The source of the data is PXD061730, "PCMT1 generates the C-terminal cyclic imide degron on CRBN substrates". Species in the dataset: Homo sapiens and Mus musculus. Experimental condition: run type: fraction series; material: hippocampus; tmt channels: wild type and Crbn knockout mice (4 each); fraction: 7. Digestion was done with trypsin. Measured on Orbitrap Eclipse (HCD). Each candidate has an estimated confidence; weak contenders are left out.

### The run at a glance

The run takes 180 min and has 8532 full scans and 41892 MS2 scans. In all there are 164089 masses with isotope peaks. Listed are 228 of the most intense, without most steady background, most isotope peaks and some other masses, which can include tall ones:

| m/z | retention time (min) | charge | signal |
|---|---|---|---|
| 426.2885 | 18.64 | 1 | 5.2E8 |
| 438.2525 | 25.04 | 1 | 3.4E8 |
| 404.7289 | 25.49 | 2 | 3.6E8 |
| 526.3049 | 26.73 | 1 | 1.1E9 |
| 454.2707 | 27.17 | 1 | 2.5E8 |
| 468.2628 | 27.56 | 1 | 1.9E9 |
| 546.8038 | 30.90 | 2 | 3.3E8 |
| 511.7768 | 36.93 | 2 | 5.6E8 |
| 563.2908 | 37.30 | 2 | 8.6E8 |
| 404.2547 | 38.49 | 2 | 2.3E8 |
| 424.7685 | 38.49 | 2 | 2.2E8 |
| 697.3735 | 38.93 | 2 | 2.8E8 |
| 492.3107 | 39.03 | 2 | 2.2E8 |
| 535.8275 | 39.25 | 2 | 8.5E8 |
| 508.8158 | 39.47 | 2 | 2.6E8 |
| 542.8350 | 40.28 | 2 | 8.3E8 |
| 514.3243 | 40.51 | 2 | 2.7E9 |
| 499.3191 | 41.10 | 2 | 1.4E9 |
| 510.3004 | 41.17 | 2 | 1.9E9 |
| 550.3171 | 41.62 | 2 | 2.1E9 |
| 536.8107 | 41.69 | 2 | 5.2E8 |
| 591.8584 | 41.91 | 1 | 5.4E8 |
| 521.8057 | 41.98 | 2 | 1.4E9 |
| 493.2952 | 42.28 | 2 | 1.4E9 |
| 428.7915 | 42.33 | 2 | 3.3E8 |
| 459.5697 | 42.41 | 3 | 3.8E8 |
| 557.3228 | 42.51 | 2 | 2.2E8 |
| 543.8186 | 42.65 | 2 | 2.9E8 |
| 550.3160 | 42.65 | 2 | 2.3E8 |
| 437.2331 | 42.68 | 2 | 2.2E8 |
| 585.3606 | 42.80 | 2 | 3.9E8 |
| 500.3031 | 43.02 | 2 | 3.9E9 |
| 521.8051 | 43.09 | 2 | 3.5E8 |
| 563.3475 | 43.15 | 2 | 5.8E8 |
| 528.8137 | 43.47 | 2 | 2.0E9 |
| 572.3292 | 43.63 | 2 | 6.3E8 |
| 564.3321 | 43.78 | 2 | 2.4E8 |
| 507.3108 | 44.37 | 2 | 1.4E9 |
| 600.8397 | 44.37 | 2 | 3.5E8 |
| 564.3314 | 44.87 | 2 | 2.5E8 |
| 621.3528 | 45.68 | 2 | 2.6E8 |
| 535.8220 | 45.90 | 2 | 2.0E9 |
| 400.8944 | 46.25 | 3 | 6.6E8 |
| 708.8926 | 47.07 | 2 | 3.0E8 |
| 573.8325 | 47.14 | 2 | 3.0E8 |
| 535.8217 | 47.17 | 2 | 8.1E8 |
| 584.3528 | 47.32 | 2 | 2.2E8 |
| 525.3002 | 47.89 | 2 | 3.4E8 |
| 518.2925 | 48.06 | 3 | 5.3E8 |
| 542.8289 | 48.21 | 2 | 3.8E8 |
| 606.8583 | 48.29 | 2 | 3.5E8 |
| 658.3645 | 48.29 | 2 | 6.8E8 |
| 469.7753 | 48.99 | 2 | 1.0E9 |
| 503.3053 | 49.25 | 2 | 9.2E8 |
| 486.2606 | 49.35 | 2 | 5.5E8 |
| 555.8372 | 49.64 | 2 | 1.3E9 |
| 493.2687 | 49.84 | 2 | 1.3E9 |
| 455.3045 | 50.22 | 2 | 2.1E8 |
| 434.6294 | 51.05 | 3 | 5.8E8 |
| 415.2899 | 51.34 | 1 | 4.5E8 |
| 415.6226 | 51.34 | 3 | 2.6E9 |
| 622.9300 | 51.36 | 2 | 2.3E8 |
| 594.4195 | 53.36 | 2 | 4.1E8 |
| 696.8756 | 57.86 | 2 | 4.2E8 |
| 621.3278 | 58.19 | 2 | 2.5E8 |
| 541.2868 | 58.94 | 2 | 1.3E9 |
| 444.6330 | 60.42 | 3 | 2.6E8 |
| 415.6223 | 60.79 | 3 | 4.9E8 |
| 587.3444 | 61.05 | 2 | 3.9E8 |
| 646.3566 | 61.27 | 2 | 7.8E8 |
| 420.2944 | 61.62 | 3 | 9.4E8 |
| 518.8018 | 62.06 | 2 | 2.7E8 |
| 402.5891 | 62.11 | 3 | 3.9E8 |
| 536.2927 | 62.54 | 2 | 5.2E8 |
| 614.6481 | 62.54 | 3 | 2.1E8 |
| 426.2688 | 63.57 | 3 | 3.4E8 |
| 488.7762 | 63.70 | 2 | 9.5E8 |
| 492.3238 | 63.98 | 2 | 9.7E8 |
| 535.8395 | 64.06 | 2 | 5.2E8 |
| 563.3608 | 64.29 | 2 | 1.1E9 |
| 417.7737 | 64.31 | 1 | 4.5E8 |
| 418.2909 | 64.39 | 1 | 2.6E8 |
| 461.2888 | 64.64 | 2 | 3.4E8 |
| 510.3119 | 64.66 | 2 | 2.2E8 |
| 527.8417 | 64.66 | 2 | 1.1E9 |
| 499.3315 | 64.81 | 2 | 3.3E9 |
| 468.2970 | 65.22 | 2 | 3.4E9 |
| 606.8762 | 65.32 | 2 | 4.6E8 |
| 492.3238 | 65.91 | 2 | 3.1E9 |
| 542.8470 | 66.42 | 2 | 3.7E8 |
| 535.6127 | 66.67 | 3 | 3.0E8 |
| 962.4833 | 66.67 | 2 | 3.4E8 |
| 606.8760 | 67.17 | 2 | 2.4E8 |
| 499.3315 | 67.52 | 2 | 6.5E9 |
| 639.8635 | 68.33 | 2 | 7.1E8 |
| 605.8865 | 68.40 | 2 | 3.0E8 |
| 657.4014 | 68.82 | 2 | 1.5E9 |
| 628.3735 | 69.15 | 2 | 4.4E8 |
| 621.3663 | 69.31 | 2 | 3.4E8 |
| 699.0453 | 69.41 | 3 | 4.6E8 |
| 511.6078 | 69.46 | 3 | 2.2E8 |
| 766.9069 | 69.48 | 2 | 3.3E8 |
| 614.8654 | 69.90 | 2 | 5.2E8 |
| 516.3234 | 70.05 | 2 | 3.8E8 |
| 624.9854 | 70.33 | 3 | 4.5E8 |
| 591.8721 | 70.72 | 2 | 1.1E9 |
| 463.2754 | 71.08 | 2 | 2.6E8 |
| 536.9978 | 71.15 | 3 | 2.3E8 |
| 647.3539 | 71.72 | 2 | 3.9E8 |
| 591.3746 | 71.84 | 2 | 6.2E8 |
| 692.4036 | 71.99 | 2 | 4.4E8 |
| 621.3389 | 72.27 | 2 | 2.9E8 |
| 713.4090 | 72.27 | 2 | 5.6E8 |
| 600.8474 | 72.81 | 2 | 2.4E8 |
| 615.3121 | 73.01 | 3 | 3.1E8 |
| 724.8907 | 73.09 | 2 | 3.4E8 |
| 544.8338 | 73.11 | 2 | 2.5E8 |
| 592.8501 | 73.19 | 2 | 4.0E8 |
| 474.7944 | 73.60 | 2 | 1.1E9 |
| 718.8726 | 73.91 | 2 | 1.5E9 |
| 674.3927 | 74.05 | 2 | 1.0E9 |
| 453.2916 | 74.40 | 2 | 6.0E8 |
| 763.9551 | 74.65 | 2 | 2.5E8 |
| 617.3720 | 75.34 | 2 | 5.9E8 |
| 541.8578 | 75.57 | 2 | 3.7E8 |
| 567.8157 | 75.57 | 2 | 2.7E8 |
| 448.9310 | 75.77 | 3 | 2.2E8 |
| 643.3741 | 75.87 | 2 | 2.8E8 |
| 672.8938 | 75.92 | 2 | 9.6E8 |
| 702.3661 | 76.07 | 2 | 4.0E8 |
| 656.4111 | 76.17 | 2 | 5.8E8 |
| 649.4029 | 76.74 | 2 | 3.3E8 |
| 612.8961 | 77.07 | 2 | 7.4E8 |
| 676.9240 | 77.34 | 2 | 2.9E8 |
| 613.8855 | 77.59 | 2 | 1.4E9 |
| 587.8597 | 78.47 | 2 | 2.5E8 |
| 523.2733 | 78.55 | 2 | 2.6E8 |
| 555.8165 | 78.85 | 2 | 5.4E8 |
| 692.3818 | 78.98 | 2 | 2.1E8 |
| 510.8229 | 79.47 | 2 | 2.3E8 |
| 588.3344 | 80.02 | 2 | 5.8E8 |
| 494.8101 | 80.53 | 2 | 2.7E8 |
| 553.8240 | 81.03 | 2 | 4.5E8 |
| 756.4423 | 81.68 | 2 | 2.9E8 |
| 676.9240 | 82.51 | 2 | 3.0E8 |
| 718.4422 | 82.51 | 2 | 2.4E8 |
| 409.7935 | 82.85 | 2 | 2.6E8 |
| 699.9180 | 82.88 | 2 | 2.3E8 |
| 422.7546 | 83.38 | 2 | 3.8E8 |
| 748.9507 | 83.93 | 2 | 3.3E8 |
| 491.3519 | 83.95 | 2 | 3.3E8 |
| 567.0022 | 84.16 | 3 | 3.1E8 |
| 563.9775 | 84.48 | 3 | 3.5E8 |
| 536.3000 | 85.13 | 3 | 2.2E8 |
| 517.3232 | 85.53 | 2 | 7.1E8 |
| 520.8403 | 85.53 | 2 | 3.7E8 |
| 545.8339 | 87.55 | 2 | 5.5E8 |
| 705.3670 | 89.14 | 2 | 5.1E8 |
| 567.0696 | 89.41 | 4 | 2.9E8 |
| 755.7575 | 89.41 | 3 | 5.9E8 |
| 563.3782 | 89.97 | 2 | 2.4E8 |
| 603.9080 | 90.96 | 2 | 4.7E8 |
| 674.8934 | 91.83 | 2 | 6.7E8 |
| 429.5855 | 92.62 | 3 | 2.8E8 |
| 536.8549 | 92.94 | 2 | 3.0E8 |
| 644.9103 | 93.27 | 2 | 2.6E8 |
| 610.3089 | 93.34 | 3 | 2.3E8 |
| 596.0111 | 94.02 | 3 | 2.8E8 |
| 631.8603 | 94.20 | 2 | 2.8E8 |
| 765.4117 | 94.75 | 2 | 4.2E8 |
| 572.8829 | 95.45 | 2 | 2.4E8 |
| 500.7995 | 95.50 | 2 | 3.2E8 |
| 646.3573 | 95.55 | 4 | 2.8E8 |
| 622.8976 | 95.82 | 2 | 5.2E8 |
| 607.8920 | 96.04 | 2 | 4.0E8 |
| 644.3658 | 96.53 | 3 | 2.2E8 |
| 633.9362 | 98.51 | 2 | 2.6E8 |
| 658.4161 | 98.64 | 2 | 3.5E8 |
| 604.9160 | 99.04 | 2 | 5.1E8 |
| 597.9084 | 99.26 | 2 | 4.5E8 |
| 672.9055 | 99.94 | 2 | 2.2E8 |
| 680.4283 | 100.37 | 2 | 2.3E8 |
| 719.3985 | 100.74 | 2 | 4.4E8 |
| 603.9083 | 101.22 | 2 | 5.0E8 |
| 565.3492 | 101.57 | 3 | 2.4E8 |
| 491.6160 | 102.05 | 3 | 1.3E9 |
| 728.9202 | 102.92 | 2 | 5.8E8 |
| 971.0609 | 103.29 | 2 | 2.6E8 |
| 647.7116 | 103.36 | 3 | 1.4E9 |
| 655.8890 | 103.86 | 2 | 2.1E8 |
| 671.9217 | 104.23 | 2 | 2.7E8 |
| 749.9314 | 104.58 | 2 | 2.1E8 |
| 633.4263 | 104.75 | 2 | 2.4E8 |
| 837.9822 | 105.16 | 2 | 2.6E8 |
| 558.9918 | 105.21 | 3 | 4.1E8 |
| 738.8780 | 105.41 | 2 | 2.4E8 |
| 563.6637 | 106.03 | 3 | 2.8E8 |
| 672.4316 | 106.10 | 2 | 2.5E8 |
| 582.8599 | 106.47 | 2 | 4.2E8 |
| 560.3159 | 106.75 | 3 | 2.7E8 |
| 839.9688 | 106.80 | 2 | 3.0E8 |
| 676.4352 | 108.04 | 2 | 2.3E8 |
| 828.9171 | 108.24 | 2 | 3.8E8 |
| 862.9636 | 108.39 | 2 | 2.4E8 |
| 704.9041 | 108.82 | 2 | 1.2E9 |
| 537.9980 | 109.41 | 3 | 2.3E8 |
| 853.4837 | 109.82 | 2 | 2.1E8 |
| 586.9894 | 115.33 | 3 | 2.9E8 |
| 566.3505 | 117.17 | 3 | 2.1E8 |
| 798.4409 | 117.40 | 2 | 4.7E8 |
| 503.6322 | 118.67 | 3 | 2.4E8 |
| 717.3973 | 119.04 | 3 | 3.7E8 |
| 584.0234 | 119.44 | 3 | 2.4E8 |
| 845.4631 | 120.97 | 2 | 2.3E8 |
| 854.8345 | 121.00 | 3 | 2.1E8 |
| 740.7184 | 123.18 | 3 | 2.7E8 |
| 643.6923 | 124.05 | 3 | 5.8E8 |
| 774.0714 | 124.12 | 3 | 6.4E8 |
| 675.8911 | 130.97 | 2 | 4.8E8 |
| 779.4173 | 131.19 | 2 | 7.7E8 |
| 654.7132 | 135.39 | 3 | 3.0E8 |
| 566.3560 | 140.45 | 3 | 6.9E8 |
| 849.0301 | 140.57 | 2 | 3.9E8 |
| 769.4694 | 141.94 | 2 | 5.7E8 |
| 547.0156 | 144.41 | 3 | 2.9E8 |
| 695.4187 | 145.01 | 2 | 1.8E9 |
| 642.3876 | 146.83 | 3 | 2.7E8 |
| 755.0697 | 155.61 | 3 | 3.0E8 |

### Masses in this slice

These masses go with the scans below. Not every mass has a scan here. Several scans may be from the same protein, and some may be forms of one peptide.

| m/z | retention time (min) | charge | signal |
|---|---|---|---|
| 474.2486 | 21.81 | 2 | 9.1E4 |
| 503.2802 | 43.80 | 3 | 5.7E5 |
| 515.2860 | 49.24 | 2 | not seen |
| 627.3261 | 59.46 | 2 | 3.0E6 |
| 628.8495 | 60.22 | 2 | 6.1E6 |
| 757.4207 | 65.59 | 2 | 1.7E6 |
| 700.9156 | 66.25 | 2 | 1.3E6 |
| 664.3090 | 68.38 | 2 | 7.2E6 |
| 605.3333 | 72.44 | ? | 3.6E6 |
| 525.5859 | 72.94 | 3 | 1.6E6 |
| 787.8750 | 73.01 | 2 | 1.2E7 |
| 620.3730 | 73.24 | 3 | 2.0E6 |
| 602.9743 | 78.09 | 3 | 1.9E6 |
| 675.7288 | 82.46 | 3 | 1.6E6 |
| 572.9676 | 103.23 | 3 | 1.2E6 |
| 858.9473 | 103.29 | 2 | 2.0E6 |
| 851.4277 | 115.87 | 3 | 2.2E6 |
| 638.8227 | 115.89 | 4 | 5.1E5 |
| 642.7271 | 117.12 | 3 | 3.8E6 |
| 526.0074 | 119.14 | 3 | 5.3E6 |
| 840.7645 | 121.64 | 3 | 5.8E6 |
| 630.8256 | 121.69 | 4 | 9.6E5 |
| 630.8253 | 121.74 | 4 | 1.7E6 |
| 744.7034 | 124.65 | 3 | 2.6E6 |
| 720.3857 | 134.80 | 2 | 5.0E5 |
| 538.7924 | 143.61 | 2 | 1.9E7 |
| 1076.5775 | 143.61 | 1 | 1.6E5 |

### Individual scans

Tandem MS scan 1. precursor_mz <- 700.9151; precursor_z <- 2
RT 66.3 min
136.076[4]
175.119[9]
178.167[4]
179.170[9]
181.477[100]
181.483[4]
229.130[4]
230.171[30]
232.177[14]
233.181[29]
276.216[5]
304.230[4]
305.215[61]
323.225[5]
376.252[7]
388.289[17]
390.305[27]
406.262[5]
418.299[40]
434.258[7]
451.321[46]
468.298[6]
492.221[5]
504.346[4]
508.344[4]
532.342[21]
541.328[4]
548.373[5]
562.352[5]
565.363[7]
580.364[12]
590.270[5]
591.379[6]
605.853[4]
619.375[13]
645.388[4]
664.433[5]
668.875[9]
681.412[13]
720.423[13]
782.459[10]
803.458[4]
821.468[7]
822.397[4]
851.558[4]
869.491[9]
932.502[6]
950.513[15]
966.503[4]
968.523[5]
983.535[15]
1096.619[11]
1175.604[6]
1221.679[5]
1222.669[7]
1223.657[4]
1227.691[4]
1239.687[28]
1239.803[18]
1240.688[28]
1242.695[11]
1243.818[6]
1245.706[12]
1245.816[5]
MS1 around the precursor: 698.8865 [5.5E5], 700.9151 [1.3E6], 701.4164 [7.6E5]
Candidates:
1. [TMTpro]-LNSTTEK[TMTpro]	99%
Protein: U6 snRNA (guanine-N(2))-methyltransferase THUMPD2 (Thumpd2, Q9CZB3)
Peaks accounted for:
| m/z | ion |
|---|---|
| 305.215 | cleaved tag |
| 390.305 | a1 |
| 418.299 | b1 |
| 451.321 | y1 |
| 504.346 | a2 |
| 532.342 | b2 |
| 562.352 | y2-H2O |
| 580.364 | y2 |
| 591.379 | a3 |
| 619.375 | b3 |
| 681.412 | y3 |
| 720.423 | b4 |
| 782.459 | y4 |
| 803.458 | b5-H2O |
| 821.468 | b5 |
| 869.491 | y5 |
| 932.502 | b6-H2O |
| 950.513 | b6 |
| 966.503 | y6-NH3 |
| 983.535 | y6 |

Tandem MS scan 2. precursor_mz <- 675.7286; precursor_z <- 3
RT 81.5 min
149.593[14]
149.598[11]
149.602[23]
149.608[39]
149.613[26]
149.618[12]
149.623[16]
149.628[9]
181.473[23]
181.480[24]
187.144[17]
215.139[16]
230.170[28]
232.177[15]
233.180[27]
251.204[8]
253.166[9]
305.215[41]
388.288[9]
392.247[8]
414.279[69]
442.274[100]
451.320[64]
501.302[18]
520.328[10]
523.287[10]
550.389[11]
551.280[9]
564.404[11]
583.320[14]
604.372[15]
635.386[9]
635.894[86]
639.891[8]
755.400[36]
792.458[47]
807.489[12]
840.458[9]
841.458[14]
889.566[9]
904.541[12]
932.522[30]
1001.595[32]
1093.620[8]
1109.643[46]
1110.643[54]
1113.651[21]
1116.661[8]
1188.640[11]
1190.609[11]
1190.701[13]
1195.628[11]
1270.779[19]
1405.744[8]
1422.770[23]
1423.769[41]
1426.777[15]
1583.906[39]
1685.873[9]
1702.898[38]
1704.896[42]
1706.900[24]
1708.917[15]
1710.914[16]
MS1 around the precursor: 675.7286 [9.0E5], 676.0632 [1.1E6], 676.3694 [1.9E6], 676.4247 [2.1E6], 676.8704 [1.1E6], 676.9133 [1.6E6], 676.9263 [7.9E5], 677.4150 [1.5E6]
Candidates:
1. [TMTpro]-HPTDIRPPEQVK[TMTpro]	99%
Protein: Neurofilament heavy polypeptide (Nefh, P19246)
Peaks accounted for:
| m/z | ion |
|---|---|
| 305.215 | cleaved tag |
| 414.279 | a1 |
| 442.274 | b1 |
| 451.320 | y1 |
| 501.302 | y6²⁺ |
| 550.389 | y2 |
| 551.280 | PPEQV internal |
| 583.320 | PTDIR internal |
| 635.894 | y8²⁺ |
| 755.400 | b4 |
| 792.458 | y11²⁺ |
| 807.489 | y4 |
| 904.541 | y5 |
| 1001.595 | y6 |
| 1270.779 | y8 |
| 1583.906 | y11 |

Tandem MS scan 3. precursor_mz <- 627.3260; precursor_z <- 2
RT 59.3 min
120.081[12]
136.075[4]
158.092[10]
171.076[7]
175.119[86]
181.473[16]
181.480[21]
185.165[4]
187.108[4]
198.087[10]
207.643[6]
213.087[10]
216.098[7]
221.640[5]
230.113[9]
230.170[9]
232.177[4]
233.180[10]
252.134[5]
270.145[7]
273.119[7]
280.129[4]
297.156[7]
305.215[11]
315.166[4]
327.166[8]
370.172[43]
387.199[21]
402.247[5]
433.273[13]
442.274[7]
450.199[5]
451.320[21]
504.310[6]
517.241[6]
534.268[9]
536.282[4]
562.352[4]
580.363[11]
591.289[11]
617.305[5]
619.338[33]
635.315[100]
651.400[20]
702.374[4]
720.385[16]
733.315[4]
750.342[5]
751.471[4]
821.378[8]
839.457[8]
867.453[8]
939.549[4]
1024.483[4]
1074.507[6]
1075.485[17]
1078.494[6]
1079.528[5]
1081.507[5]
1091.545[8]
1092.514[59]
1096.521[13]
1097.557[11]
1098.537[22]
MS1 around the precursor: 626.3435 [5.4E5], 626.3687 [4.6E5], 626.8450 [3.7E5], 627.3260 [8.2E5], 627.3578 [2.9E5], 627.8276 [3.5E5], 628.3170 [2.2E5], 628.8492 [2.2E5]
Candidates:
1. [TMTpro]-QADTFPDR	99%
Protein: Methylcrotonoyl-CoA carboxylase beta chain, mitochondrial (Mccc2, Q3ULD5)
Peaks accounted for:
| m/z | ion |
|---|---|
| 120.081 | immonium F |
| 158.092 | y1-NH3 |
| 175.119 | y1 |
| 213.087 | PD internal |
| 273.119 | y2-NH3 |
| 305.215 | cleaved tag |
| 370.172 | y3-NH3 |
| 387.199 | y3 |
| 433.273 | b1 |
| 504.310 | b2 |
| 517.241 | y4-NH3 |
| 534.268 | y4 |
| 617.305 | y5-H2O |
| 619.338 | b3 |
| 635.315 | y5 |
| 702.374 | b4-H2O |
| 720.385 | b4 |
| 733.315 | y6-NH3 |
| 750.342 | y6 |
| 821.378 | y7 |
| 839.457 | a5 |
| 867.453 | b5 |
| 1079.528 | b7 |

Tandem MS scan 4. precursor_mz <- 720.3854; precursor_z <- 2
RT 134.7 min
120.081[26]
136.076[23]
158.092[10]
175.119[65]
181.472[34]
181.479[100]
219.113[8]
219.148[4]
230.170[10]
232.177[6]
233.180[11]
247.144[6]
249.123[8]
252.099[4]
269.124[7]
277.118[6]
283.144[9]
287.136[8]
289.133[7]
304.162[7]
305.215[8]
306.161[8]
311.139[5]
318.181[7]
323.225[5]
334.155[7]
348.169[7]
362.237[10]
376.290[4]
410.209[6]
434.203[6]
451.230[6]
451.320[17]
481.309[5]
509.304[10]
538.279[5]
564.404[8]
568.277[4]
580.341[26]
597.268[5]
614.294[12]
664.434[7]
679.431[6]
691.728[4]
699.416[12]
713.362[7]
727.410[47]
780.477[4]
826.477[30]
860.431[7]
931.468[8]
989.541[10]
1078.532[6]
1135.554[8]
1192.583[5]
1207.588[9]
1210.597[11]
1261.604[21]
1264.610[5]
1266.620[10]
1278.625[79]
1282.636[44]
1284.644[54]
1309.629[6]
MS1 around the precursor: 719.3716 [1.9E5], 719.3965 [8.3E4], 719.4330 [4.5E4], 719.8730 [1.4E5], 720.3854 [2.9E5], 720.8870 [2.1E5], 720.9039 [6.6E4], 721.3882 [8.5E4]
Candidates:
1. [TMTpro]-GFAFVYFER	99%
Protein: Transformer-2 protein homolog alpha (Tra2a, Q6PFR5)
Peaks accounted for:
| m/z | ion |
|---|---|
| 120.081 | immonium F |
| 136.076 | immonium Y |
| 158.092 | y1-NH3 |
| 175.119 | y1 |
| 287.136 | y2-NH3 |
| 304.162 | y2 |
| 305.215 | cleaved tag |
| 318.181 | AFV internal |
| 362.237 | b1 |
| 410.209 | FVY internal |
| 434.203 | y3-NH3 |
| 451.230 | y3 |
| 481.309 | a2 |
| 509.304 | b2 |
| 580.341 | b3 |
| 597.268 | y4-NH3 |
| 614.294 | y4 |
| 699.416 | a4 |
| 713.362 | y5 |
| 727.410 | b4 |
| 826.477 | b5 |
| 860.431 | y6 |
| 931.468 | y7 |
| 989.541 | b6 |
| 1078.532 | y8 |

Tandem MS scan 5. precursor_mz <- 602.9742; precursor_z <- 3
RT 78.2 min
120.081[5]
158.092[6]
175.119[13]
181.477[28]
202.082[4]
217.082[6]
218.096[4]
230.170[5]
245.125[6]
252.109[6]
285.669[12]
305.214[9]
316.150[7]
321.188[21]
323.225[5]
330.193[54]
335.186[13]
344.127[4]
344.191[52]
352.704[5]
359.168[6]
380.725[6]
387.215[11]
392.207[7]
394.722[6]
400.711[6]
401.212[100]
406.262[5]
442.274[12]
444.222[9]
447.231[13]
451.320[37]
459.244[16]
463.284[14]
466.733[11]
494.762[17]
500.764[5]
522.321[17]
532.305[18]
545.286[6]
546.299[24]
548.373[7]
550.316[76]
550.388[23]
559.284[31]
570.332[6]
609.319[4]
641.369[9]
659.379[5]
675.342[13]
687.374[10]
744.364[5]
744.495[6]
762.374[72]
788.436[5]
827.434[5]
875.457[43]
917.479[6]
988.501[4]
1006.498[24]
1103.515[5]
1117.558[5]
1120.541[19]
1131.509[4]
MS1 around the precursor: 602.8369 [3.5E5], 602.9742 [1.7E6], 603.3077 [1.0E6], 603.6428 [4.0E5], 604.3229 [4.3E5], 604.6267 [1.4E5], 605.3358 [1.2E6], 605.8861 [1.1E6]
Candidates:
1. [TMTpro]-TGSHNMLSEVANSR	99%
Protein: Protein phosphatase 1 regulatory subunit 12B (Ppp1r12b, Q8BG95)
Peaks accounted for:
| m/z | ion |
|---|---|
| 158.092 | y1-NH3 |
| 175.119 | y1 |
| 202.082 | NS internal |
| 217.082 | SE internal |
| 245.125 | y2-NH3 |
| 252.109 | HN internal |
| 305.214 | cleaved tag |
| 316.150 | SEV internal |
| 335.186 | b4-H2O²⁺ |
| 344.191 | b4²⁺ |
| 359.168 | y3-NH3 |
| 392.207 | b5-H2O²⁺ |
| 401.212 | b5²⁺ |
| 406.262 | b1 |
| 447.231 | y4 |
| 463.284 | b2 |
| 466.733 | b6²⁺ |
| 522.321 | a3 |
| 532.305 | b3-H2O |
| 546.299 | y5 |
| 550.316 | b3 |
| 659.379 | a4 |
| 675.342 | y6 |
| 687.374 | b4 |
| 744.364 | y7-H2O |
| 762.374 | y7 |
| 875.457 | y8 |
| 1006.498 | y9 |
| 1103.515 | y10-NH3 |
| 1120.541 | y10 |

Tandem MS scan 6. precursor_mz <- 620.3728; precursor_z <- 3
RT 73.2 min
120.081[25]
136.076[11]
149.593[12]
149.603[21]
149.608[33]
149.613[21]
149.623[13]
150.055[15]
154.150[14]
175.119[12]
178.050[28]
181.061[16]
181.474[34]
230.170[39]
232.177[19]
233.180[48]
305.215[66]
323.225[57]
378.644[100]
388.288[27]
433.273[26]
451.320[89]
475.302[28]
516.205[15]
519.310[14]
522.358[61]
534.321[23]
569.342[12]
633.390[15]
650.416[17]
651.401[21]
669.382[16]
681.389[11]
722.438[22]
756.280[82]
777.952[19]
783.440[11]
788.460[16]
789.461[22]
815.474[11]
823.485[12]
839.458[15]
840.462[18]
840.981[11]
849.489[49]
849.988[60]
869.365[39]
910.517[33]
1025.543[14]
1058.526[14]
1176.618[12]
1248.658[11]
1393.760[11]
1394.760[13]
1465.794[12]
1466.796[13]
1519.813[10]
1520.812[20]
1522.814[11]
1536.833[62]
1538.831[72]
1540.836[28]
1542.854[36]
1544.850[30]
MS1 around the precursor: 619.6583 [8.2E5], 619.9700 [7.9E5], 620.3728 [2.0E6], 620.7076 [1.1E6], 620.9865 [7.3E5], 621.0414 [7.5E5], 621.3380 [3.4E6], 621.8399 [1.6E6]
Candidates:
1. [TMTpro]-PK[TMTpro]DSTAEAK[TMTpro]	99%
Protein: Neurofilament heavy polypeptide (Nefh, P19246)
Peaks accounted for:
| m/z | ion |
|---|---|
| 305.215 | cleaved tag |
| 451.320 | y1 |
| 475.302 | b3²⁺ |
| 522.358 | y2 |
| 569.342 | b5²⁺ |
| 633.390 | y3-H2O |
| 651.401 | y3 |
| 669.382 | b7²⁺ |
| 722.438 | y4 |
| 823.485 | y5 |
| 910.517 | y6 |
| 1025.543 | y7 |

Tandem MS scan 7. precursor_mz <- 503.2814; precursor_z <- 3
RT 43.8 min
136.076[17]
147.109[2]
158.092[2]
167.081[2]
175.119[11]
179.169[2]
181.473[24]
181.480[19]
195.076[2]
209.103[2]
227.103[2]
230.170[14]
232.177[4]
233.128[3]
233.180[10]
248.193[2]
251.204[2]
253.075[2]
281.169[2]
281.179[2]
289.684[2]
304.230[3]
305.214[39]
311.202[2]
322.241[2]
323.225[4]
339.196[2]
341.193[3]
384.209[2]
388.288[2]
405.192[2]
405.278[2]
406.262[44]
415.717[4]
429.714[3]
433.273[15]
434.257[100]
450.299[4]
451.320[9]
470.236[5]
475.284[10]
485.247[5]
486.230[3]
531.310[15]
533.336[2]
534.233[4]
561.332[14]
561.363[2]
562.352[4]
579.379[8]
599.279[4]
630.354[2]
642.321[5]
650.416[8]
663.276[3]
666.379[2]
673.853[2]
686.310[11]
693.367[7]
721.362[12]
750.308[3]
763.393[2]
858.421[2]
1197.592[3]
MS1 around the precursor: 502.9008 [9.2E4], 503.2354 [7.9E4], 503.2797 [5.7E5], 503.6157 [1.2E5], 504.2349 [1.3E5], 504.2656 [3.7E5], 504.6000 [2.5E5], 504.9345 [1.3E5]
Candidates:
1. [TMTpro]-QQC[Carbamidomethyl]HAQK[TMTpro]	99%
Protein: Carboxymethylenebutenolidase homolog (Cmbl, Q8R1G2)
Peaks accounted for:
| m/z | ion |
|---|---|
| 305.214 | cleaved tag |
| 405.278 | a1 |
| 429.714 | b4²⁺ |
| 433.273 | b1 |
| 451.320 | y1 |
| 533.336 | a2 |
| 561.332 | b2 |
| 562.352 | y2-NH3 |
| 579.379 | y2 |
| 650.416 | y3 |
| 693.367 | a3 |
| 721.362 | b3 |
| 858.421 | b4 |

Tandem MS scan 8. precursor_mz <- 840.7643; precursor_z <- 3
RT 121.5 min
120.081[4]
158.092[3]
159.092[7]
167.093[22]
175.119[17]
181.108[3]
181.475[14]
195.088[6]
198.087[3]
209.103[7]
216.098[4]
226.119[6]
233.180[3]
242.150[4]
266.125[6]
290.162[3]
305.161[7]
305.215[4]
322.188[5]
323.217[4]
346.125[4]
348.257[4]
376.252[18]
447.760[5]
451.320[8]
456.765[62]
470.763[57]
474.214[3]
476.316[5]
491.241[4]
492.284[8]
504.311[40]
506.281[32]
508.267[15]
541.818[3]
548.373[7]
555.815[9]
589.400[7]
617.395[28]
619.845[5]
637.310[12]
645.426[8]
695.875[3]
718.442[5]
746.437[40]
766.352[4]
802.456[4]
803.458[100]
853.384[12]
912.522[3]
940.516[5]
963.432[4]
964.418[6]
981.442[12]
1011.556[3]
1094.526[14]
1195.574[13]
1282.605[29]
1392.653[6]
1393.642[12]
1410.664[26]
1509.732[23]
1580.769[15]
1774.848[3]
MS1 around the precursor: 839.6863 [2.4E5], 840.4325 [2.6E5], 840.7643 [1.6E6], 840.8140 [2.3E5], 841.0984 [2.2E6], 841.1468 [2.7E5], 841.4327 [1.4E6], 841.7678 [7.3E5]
Candidates:
1. [TMTpro]-AQLEGHAVQSTLQSEEWFR	99%
Protein: Neurofilament heavy polypeptide (Nefh, P19246)
Peaks accounted for:
| m/z | ion |
|---|---|
| 120.081 | immonium F |
| 158.092 | y1-NH3 |
| 159.092 | immonium W |
| 167.093 | GH-CO internal |
| 175.119 | y1 |
| 181.108 | HA-CO internal |
| 195.088 | GH internal |
| 198.087 | QS-H2O internal |
| 209.103 | HA internal |
| 216.098 | QS internal |
| 242.150 | QL internal |
| 266.125 | GHA internal |
| 305.161 | y2-NH3 |
| 305.215 | cleaved tag |
| 322.188 | y2 |
| 346.125 | SEE internal |
| 348.257 | a1 |
| 376.252 | b1 |
| 470.763 | b6²⁺ |
| 476.316 | a2 |
| 491.241 | y3-NH3 |
| 504.311 | b2 |
| 506.281 | b7²⁺ |
| 508.267 | y3 |
| 555.815 | b8²⁺ |
| 589.400 | a3 |
| 617.395 | b3 |
| 619.845 | b9²⁺ |
| 637.310 | y4 |
| 718.442 | a4 |
| 746.437 | b4 |
| 766.352 | y5 |
| 803.458 | b5 |
| 853.384 | y6 |
| 912.522 | a6 |
| 940.516 | b6 |
| 963.432 | y7-H2O |
| 964.418 | y7-NH3 |
| 981.442 | y7 |
| 1011.556 | b7 |
| 1094.526 | y8 |
| 1195.574 | y9 |
| 1282.605 | y10 |
| 1392.653 | y11-H2O |
| 1393.642 | y11-NH3 |
| 1410.664 | y11 |
| 1509.732 | y12 |
| 1580.769 | y13 |
| 1774.848 | y15 |

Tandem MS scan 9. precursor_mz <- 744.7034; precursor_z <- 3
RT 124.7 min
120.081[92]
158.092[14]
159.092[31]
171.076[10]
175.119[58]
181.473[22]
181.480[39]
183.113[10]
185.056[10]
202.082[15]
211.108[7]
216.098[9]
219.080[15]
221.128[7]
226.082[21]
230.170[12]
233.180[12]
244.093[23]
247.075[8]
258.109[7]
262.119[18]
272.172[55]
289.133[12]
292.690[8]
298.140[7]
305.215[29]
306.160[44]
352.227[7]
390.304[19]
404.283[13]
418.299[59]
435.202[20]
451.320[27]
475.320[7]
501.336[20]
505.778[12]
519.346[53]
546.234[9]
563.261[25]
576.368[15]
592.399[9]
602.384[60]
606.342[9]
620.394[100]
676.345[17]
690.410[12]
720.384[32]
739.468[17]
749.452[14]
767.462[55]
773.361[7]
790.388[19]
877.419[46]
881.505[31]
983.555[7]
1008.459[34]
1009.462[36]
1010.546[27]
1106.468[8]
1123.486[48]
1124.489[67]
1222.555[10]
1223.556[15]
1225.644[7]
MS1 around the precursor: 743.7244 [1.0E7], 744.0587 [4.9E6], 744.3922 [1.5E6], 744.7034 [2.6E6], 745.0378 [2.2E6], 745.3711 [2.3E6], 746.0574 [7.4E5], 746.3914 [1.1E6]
Candidates:
1. [TMTpro]-LTTFNEVDMSNIQEMR	99%
Protein: Dihydrolipoyllysine-residue succinyltransferase component of 2-oxoglutarate dehydrogenase complex, mitochondrial (Dlst, Q9D2G2)
Peaks accounted for:
| m/z | ion |
|---|---|
| 120.081 | immonium F |
| 158.092 | y1-NH3 |
| 175.119 | y1 |
| 202.082 | SN internal |
| 216.098 | NE-CO internal |
| 219.080 | MS internal |
| 226.082 | NE-H2O internal |
| 244.093 | NE internal |
| 247.075 | DM internal |
| 258.109 | QE internal |
| 262.119 | FN internal |
| 289.133 | y2-NH3 |
| 305.215 | cleaved tag |
| 306.160 | y2 |
| 390.304 | a1 |
| 418.299 | b1 |
| 435.202 | y3 |
| 501.336 | b2-H2O |
| 519.346 | b2 |
| 546.234 | y4-NH3 |
| 563.261 | y4 |
| 592.399 | a3 |
| 602.384 | b3-H2O |
| 620.394 | b3 |
| 676.345 | y5 |
| 739.468 | a4 |
| 749.452 | b4-H2O |
| 767.462 | b4 |
| 773.361 | y6-NH3 |
| 790.388 | y6 |
| 877.419 | y7 |
| 881.505 | b5 |
| 1008.459 | y8 |
| 1009.462 | y8+i |
| 1010.546 | b6 |
| 1106.468 | y9-NH3 |
| 1123.486 | y9 |
| 1124.489 | y9+i |
| 1222.555 | y10 |
| 1223.556 | y10+i |

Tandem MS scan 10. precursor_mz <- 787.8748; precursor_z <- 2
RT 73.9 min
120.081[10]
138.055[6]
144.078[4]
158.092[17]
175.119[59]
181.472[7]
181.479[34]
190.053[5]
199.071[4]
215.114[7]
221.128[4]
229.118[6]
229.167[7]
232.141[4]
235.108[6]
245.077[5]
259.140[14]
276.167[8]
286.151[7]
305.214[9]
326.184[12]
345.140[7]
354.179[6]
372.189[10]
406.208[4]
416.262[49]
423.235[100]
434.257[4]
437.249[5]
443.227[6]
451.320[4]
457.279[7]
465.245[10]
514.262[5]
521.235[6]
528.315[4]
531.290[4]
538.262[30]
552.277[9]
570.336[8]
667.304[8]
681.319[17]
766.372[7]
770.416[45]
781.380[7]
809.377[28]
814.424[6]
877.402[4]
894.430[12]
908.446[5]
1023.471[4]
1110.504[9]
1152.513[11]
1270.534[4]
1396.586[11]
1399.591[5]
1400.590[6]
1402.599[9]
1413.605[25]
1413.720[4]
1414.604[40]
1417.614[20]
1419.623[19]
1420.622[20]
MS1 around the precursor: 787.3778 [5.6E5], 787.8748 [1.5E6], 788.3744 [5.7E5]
Candidates:
1. [TMTpro]-C[Carbamidomethyl]SEQVEDFTR	99%
Protein: COX assembly mitochondrial protein homolog (Cmc1, Q9CPZ8)
Peaks accounted for:
| m/z | ion |
|---|---|
| 120.081 | immonium F |
| 158.092 | y1-NH3 |
| 175.119 | y1 |
| 229.118 | VE internal |
| 245.077 | ED internal |
| 259.140 | y2-NH3 |
| 276.167 | y2 |
| 305.214 | cleaved tag |
| 345.140 | SEQ internal |
| 406.208 | y3-NH3 |
| 423.235 | y3 |
| 437.249 | a1 |
| 465.245 | b1 |
| 521.235 | y4-NH3 |
| 538.262 | y4 |
| 552.277 | b2 |
| 667.304 | y5 |
| 681.319 | b3 |
| 766.372 | y6 |
| 781.380 | a4 |
| 809.377 | b4 |
| 877.402 | y7-NH3 |
| 894.430 | y7 |
| 908.446 | b5 |
| 1023.471 | y8 |
| 1110.504 | y9 |
| 1152.513 | b7 |

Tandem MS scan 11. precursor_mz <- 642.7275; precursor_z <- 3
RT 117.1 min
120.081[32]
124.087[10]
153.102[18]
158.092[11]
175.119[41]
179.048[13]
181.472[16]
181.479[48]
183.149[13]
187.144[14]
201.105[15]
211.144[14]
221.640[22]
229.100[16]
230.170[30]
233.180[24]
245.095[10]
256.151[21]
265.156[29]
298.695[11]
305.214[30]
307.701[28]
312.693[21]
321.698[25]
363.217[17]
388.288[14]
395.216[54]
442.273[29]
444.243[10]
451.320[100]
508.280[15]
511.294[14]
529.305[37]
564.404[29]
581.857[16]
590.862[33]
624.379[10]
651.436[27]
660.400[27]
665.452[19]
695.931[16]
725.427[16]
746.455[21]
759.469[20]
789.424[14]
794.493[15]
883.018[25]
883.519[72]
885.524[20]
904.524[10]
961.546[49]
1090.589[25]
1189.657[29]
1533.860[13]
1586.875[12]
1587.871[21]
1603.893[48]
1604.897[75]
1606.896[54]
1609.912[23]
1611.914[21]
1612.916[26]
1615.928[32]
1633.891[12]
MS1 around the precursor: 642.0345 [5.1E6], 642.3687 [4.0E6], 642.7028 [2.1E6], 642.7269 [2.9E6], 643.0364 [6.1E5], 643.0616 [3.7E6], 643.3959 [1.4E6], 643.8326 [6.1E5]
Candidates:
1. [TMTpro]-K[TMTpro]VEGGTPLFTLR	99%
Protein: Dihydrolipoyllysine-residue succinyltransferase component of 2-oxoglutarate dehydrogenase complex, mitochondrial (Dlst, Q9D2G2)
Peaks accounted for:
| m/z | ion |
|---|---|
| 120.081 | immonium F |
| 158.092 | y1-NH3 |
| 175.119 | y1 |
| 305.214 | cleaved tag |
| 581.857 | b6-H2O²⁺ |
| 590.862 | b6²⁺ |
| 695.931 | b8²⁺ |
| 746.455 | y6 |
| 904.524 | y8 |
| 961.546 | y9 |
| 1090.589 | y10 |
| 1189.657 | y11 |

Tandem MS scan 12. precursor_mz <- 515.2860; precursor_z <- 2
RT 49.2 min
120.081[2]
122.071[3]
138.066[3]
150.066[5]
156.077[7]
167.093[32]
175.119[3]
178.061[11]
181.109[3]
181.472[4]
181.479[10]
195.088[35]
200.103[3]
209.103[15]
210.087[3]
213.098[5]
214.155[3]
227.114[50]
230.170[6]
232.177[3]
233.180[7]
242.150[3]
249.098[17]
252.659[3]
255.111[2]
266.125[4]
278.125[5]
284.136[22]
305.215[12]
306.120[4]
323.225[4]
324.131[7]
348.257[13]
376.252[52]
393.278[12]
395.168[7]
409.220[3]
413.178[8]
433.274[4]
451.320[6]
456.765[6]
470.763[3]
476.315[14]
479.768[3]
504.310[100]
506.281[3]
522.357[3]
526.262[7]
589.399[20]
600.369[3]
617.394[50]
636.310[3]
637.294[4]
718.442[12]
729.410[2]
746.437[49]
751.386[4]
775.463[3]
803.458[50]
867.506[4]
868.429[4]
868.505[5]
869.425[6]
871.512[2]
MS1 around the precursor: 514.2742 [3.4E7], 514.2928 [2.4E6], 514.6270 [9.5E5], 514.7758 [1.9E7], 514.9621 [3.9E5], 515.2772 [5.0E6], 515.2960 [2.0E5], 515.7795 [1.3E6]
Compared with scan 8, the neutral mass is about 1490.71 Da lighter. Shared peaks include that scan's b1, b2, b3, b4, b5 and b6²⁺. Moved by the same mass: scan 8's y15 to 284.136 (y3 here).
Candidates:
1. [TMTpro]-AQLEGHA	99%
Protein: Neurofilament heavy polypeptide (Nefh, P19246)
Peaks accounted for:
| m/z | ion |
|---|---|
| 167.093 | GH-CO internal |
| 195.088 | GH internal |
| 209.103 | y2-H2O |
| 214.155 | QL-CO internal |
| 227.114 | y2 |
| 242.150 | QL internal |
| 266.125 | y3-H2O |
| 284.136 | y3 |
| 305.215 | cleaved tag |
| 306.120 | EGH-H2O internal |
| 324.131 | EGH internal |
| 348.257 | a1 |
| 376.252 | b1 |
| 395.168 | y4-H2O |
| 413.178 | y4 |
| 470.763 | b6²⁺ |
| 476.315 | a2 |
| 504.310 | b2 |
| 506.281 | precursor-H2O²⁺ |
| 526.262 | y5 |
| 589.399 | a3 |
| 600.369 | b3-NH3 |
| 617.394 | b3 |
| 636.310 | y6-H2O |
| 637.294 | y6-NH3 |
| 718.442 | a4 |
| 729.410 | b4-NH3 |
| 746.437 | b4 |
| 775.463 | a5 |
| 803.458 | b5 |

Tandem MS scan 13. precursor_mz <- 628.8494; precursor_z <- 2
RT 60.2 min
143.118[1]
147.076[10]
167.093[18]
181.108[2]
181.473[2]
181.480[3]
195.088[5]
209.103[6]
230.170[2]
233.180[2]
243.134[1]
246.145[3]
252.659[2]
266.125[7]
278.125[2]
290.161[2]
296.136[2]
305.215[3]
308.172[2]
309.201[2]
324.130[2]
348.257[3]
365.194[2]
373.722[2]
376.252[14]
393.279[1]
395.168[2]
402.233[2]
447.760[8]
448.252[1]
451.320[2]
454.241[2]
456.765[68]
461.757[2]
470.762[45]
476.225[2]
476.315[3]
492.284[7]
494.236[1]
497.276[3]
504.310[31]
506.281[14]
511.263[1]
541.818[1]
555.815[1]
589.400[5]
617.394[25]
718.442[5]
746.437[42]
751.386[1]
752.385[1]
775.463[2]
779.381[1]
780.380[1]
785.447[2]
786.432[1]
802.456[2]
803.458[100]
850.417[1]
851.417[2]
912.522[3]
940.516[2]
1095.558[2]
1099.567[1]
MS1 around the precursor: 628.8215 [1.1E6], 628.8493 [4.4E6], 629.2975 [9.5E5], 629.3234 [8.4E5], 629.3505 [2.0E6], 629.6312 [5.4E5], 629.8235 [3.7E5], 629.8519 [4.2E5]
Compared with scan 12, this peptide measures about 227.13 Da heavier. Shared peaks include scan 12's b1, b2, b3, b4, b5 and b6²⁺. Shifted by that mass: scan 12's y2 to 454.241 (y4 here), y3 to 511.263 (y5 here).
Candidates:
1. [TMTpro]-AQLEGHAVQ	99%
Protein: Neurofilament heavy polypeptide (Nefh, P19246)
Peaks accounted for:
| m/z | ion |
|---|---|
| 147.076 | y1 |
| 167.093 | GH-CO internal |
| 181.108 | HA-CO internal |
| 195.088 | GH internal |
| 209.103 | HA internal |
| 243.134 | LE internal |
| 246.145 | y2 |
| 266.125 | GHA internal |
| 305.215 | cleaved tag |
| 308.172 | HAV internal |
| 324.130 | EGH internal |
| 348.257 | a1 |
| 365.194 | GHAV internal |
| 376.252 | b1 |
| 395.168 | EGHA internal |
| 454.241 | y4 |
| 461.757 | b6-H2O²⁺ |
| 470.762 | b6²⁺ |
| 476.315 | a2 |
| 494.236 | y5-NH3 |
| 497.276 | b7-H2O²⁺ |
| 504.310 | b2 |
| 506.281 | b7²⁺ |
| 511.263 | y5 |
| 555.815 | b8²⁺ |
| 589.400 | a3 |
| 617.394 | b3 |
| 718.442 | a4 |
| 746.437 | b4 |
| 775.463 | a5 |
| 785.447 | b5-H2O |
| 786.432 | b5-NH3 |
| 803.458 | b5 |
| 912.522 | a6 |
| 940.516 | b6 |

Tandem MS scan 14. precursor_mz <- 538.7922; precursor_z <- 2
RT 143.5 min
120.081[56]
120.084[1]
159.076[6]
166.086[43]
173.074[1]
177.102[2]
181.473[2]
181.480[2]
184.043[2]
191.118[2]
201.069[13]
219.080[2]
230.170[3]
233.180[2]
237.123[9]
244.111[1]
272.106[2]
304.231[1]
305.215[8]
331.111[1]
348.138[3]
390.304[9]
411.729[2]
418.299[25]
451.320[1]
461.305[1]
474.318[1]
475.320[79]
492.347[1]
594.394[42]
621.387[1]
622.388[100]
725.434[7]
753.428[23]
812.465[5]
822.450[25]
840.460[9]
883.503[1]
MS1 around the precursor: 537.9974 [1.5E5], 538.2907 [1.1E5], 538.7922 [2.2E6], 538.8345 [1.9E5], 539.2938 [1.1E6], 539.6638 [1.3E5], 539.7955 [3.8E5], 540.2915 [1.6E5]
Candidates:
1. [TMTpro]-LGFMSAF	98%
Protein: Dihydrolipoyllysine-residue succinyltransferase component of 2-oxoglutarate dehydrogenase complex, mitochondrial (Dlst, Q9D2G2)
Peaks accounted for:
| m/z | ion |
|---|---|
| 120.081 | immonium F |
| 159.076 | SA internal |
| 166.086 | y1 |
| 201.069 | MS-H2O internal |
| 219.080 | MS internal |
| 237.123 | y2 |
| 305.215 | cleaved tag |
| 390.304 | a1 |
| 418.299 | b1 |
| 475.320 | b2 |
| 594.394 | a3 |
| 622.388 | b3 |
| 725.434 | a4 |
| 753.428 | b4 |
| 812.465 | a5 |
| 822.450 | b5-H2O |
| 840.460 | b5 |

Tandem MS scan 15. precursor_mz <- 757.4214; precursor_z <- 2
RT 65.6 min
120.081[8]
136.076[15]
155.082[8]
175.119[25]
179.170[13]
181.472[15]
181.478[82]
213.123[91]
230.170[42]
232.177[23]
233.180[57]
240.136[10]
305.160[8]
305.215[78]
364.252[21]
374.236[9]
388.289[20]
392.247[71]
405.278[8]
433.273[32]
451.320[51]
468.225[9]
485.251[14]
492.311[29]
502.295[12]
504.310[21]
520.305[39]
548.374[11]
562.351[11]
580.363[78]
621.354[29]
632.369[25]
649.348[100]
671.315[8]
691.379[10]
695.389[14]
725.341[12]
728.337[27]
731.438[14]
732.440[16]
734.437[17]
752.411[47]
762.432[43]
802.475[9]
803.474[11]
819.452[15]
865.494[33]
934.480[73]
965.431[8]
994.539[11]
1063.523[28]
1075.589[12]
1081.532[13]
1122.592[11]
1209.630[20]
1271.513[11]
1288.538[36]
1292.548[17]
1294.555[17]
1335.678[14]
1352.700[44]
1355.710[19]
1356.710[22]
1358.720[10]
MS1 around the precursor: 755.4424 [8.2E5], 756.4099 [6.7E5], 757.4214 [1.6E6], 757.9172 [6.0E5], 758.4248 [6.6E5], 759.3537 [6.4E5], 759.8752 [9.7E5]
Candidates:
1. [TMTpro]-SQELGDEK[TMTpro]	99%
Protein: Inhibitor of growth protein 1 (Ing1, Q9QXV3) (or a close relative)
Peaks accounted for:
| m/z | ion |
|---|---|
| 305.215 | cleaved tag |
| 364.252 | a1 |
| 392.247 | b1 |
| 451.320 | y1 |
| 492.311 | a2 |
| 502.295 | b2-H2O |
| 520.305 | b2 |
| 562.351 | y2-H2O |
| 580.363 | y2 |
| 621.354 | a3 |
| 649.348 | b3 |
| 695.389 | y3 |
| 734.437 | a4 |
| 752.411 | y4 |
| 762.432 | b4 |
| 819.452 | b5 |
| 865.494 | y5 |
| 934.480 | b6 |
| 994.539 | y6 |
| 1063.523 | b7 |
| 1122.592 | y7 |

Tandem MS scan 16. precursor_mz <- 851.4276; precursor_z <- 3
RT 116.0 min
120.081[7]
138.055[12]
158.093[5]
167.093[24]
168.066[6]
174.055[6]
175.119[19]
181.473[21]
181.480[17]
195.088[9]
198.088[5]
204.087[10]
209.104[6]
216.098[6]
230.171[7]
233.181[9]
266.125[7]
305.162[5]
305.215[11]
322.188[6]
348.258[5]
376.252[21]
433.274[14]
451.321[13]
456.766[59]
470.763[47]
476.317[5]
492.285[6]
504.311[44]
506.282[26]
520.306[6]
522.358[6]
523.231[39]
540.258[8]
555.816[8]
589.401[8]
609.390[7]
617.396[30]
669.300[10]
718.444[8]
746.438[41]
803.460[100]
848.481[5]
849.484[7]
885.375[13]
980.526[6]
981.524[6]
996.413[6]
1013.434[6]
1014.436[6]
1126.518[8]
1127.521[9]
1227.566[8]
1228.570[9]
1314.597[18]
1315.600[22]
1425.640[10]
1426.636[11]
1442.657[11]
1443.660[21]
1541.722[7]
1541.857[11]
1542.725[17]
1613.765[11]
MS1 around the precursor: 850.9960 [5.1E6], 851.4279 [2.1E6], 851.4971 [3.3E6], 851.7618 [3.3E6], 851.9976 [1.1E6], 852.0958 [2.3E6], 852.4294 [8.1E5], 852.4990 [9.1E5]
Compared with scan 8, this peptide measures about 31.99 Da heavier. Shared peaks include that scan's b3, b4, b5, b6²⁺, b7²⁺, b8²⁺, y1 and y2. Moved by the same mass: scan 8's y3 to 540.258, y4 to 669.300, y6 to 885.375, y7 to 1013.434, y8 to 1126.518.
Candidates:
1. [TMTpro]-AQLEGHAVQSTLQSEEW[Dioxidation]FR	90%
Protein: Neurofilament heavy polypeptide (Nefh, P19246)
Peaks accounted for:
| m/z | ion |
|---|---|
| 120.081 | immonium F |
| 158.093 | y1-NH3 |
| 167.093 | GH-CO internal |
| 175.119 | y1 |
| 195.088 | GH internal |
| 198.088 | QS-H2O internal |
| 209.104 | HA internal |
| 216.098 | QS internal |
| 266.125 | GHA internal |
| 305.162 | y2-NH3 |
| 305.215 | cleaved tag |
| 322.188 | y2 |
| 348.258 | a1 |
| 376.252 | b1 |
| 470.763 | b6²⁺ |
| 476.317 | a2 |
| 504.311 | b2 |
| 506.282 | b7²⁺ |
| 523.231 | y3-NH3 |
| 540.258 | y3 |
| 555.816 | b8²⁺ |
| 589.401 | a3 |
| 617.396 | b3 |
| 669.300 | y4 |
| 718.444 | a4 |
| 746.438 | b4 |
| 803.460 | b5 |
| 885.375 | y6 |
| 996.413 | y7-NH3 |
| 1013.434 | y7 |
| 1014.436 | y7+i |
| 1126.518 | y8 |
| 1127.521 | y8+i |
| 1227.566 | y9 |
| 1228.570 | y9+i |
| 1314.597 | y10 |
| 1315.600 | y10+i |
| 1425.640 | y11-NH3 |
| 1426.636 | y11-NH3+i |
| 1442.657 | y11 |
| 1541.722 | y12 |

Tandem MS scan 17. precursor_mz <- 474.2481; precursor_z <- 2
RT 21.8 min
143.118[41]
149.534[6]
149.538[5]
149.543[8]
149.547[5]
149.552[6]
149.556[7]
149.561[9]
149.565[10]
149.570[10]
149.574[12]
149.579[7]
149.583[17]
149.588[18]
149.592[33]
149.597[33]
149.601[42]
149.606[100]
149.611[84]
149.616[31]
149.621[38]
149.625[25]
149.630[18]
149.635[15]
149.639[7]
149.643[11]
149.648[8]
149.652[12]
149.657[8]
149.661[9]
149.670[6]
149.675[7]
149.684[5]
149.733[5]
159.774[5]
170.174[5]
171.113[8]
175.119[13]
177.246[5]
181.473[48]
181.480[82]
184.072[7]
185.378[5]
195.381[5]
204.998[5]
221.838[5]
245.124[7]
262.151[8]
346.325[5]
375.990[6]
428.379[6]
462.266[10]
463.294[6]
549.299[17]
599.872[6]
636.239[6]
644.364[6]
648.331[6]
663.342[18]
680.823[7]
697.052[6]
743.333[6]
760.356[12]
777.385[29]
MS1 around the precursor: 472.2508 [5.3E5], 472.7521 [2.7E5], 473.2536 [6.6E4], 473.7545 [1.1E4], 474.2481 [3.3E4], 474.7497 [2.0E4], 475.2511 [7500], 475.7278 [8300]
Candidates: no reliable match

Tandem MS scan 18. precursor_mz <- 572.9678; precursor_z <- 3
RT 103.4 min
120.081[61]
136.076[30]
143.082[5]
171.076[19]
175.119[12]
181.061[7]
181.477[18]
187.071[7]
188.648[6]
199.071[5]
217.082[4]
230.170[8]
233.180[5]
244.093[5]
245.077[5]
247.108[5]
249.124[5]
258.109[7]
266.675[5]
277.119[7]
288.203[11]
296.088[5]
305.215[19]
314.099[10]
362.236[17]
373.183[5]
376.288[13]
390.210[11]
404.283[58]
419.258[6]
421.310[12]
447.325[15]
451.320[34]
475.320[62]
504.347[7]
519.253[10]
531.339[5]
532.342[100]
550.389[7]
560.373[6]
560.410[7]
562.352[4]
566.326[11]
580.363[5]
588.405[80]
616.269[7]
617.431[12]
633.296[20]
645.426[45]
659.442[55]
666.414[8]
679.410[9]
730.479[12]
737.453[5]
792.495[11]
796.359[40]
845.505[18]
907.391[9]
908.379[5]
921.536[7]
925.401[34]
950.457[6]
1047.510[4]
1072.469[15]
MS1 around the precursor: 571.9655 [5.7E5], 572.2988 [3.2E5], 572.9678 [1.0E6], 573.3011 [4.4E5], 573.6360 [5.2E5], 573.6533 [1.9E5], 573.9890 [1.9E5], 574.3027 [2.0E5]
Candidates:
1. [TMTpro]-VQIFEYNENTR	99%
Protein: Nucleoporin SEH1 (Seh1l, Q8R2U0)
Peaks accounted for:
| m/z | ion |
|---|---|
| 120.081 | immonium F |
| 136.076 | immonium Y |
| 175.119 | y1 |
| 244.093 | NE internal |
| 249.124 | FE-CO internal |
| 277.119 | FE internal |
| 305.215 | cleaved tag |
| 373.183 | y3-NH3 |
| 376.288 | a1 |
| 390.210 | y3 |
| 404.283 | b1 |
| 504.347 | a2 |
| 519.253 | y4 |
| 532.342 | b2 |
| 616.269 | y5-NH3 |
| 617.431 | a3 |
| 633.296 | y5 |
| 645.426 | b3 |
| 792.495 | b4 |
| 796.359 | y6 |
| 907.391 | y7-H2O |
| 908.379 | y7-NH3 |
| 921.536 | b5 |
| 925.401 | y7 |
| 1072.469 | y8 |

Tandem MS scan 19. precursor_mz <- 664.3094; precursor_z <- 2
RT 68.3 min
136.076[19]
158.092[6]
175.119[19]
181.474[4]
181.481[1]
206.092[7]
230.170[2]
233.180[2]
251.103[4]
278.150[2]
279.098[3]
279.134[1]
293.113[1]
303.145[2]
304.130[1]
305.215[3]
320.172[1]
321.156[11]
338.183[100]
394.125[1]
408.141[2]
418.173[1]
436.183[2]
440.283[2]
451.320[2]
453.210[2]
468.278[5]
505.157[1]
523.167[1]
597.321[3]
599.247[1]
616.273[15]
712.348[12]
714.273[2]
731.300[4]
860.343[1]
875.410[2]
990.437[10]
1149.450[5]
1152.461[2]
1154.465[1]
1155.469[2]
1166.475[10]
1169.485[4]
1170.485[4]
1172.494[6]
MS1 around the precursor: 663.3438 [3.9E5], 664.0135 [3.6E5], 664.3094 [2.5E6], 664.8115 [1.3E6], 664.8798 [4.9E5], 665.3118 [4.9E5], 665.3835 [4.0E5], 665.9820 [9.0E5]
Candidates:
1. [TMTpro]-YEDYDYR	99%
Protein: Transformer-2 protein homolog alpha (Tra2a, Q6PFR5)
Peaks accounted for:
| m/z | ion |
|---|---|
| 136.076 | immonium Y |
| 158.092 | y1-NH3 |
| 175.119 | y1 |
| 251.103 | DY-CO internal |
| 279.098 | DY internal |
| 305.215 | cleaved tag |
| 320.172 | y2-H2O |
| 321.156 | y2-NH3 |
| 338.183 | y2 |
| 394.125 | DYD internal |
| 408.141 | EDY internal |
| 436.183 | y3-NH3 |
| 440.283 | a1 |
| 453.210 | y3 |
| 468.278 | b1 |
| 523.167 | EDYD internal |
| 597.321 | b2 |
| 599.247 | y4-NH3 |
| 616.273 | y4 |
| 712.348 | b3 |
| 714.273 | y5-NH3 |
| 731.300 | y5 |
| 860.343 | y6 |
| 875.410 | b4 |
| 990.437 | b5 |

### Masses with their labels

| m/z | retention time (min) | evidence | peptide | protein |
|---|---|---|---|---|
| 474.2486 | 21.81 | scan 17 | unknown | - |
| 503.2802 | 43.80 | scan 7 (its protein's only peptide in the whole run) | [TMTpro]-QQC[Carbamidomethyl]HAQK[TMTpro] | Cmbl (rests on one peptide) |
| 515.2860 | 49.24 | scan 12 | [TMTpro]-AQLEGHA | Nefh |
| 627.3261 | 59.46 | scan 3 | [TMTpro]-QADTFPDR | Mccc2 |
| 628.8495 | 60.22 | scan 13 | [TMTpro]-AQLEGHAVQ | Nefh |
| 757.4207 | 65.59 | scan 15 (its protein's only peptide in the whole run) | [TMTpro]-SQELGDEK[TMTpro] | Ing1 (or a close relative) (rests on one peptide) |
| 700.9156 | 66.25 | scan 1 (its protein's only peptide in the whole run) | [TMTpro]-LNSTTEK[TMTpro] | Thumpd2 (rests on one peptide) |
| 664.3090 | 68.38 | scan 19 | [TMTpro]-YEDYDYR | Tra2a |
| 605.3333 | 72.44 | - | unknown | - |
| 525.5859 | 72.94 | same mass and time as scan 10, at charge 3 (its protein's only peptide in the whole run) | [TMTpro]-C[Carbamidomethyl]SEQVEDFTR | Cmc1 (rests on one peptide) |
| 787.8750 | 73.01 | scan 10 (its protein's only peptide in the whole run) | [TMTpro]-C[Carbamidomethyl]SEQVEDFTR | Cmc1 (rests on one peptide) |
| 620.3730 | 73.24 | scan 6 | [TMTpro]-PK[TMTpro]DSTAEAK[TMTpro] | Nefh |
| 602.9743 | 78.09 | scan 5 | [TMTpro]-TGSHNMLSEVANSR | Ppp1r12b |
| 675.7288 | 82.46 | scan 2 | [TMTpro]-HPTDIRPPEQVK[TMTpro] | Nefh |
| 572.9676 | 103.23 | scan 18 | [TMTpro]-VQIFEYNENTR | Seh1l |
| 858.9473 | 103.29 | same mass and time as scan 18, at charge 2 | [TMTpro]-VQIFEYNENTR | Seh1l |
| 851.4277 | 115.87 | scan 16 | [TMTpro]-AQLEGHAVQSTLQSEEW[Dioxidation]FR | Nefh |
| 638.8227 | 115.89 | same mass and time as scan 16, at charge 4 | [TMTpro]-AQLEGHAVQSTLQSEEW[Dioxidation]FR | Nefh |
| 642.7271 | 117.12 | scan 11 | [TMTpro]-K[TMTpro]VEGGTPLFTLR | Dlst |
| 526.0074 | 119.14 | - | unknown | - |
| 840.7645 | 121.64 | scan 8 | [TMTpro]-AQLEGHAVQSTLQSEEWFR | Nefh |
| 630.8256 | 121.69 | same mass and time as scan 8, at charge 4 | [TMTpro]-AQLEGHAVQSTLQSEEWFR | Nefh |
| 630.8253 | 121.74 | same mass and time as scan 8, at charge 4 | [TMTpro]-AQLEGHAVQSTLQSEEWFR | Nefh |
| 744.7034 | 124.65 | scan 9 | [TMTpro]-LTTFNEVDMSNIQEMR | Dlst |
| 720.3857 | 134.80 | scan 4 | [TMTpro]-GFAFVYFER | Tra2a |
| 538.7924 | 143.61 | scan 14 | [TMTpro]-LGFMSAF | Dlst |
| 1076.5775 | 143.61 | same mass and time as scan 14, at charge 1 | [TMTpro]-LGFMSAF | Dlst |

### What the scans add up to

- Scans 2, 6, 8, 12, 13 and 16: 5 peptides of Neurofilament heavy polypeptide (Nefh, P19246). These scans cover residues 274-292, 847-858 and 944-952 of its 1090 residues.
- Scans 4 and 19: 2 peptides of Transformer-2 protein homolog alpha (Tra2a, Q6PFR5). These scans cover residues 159-167 and 250-256 of its 281 residues.
- Scans 9, 11 and 14: 3 peptides of Dihydrolipoyllysine-residue succinyltransferase component of 2-oxoglutarate dehydrogenase complex, mitochondrial (Dlst, Q9D2G2). These scans cover residues 134-145, 249-264 and 279-285 of its 454 residues.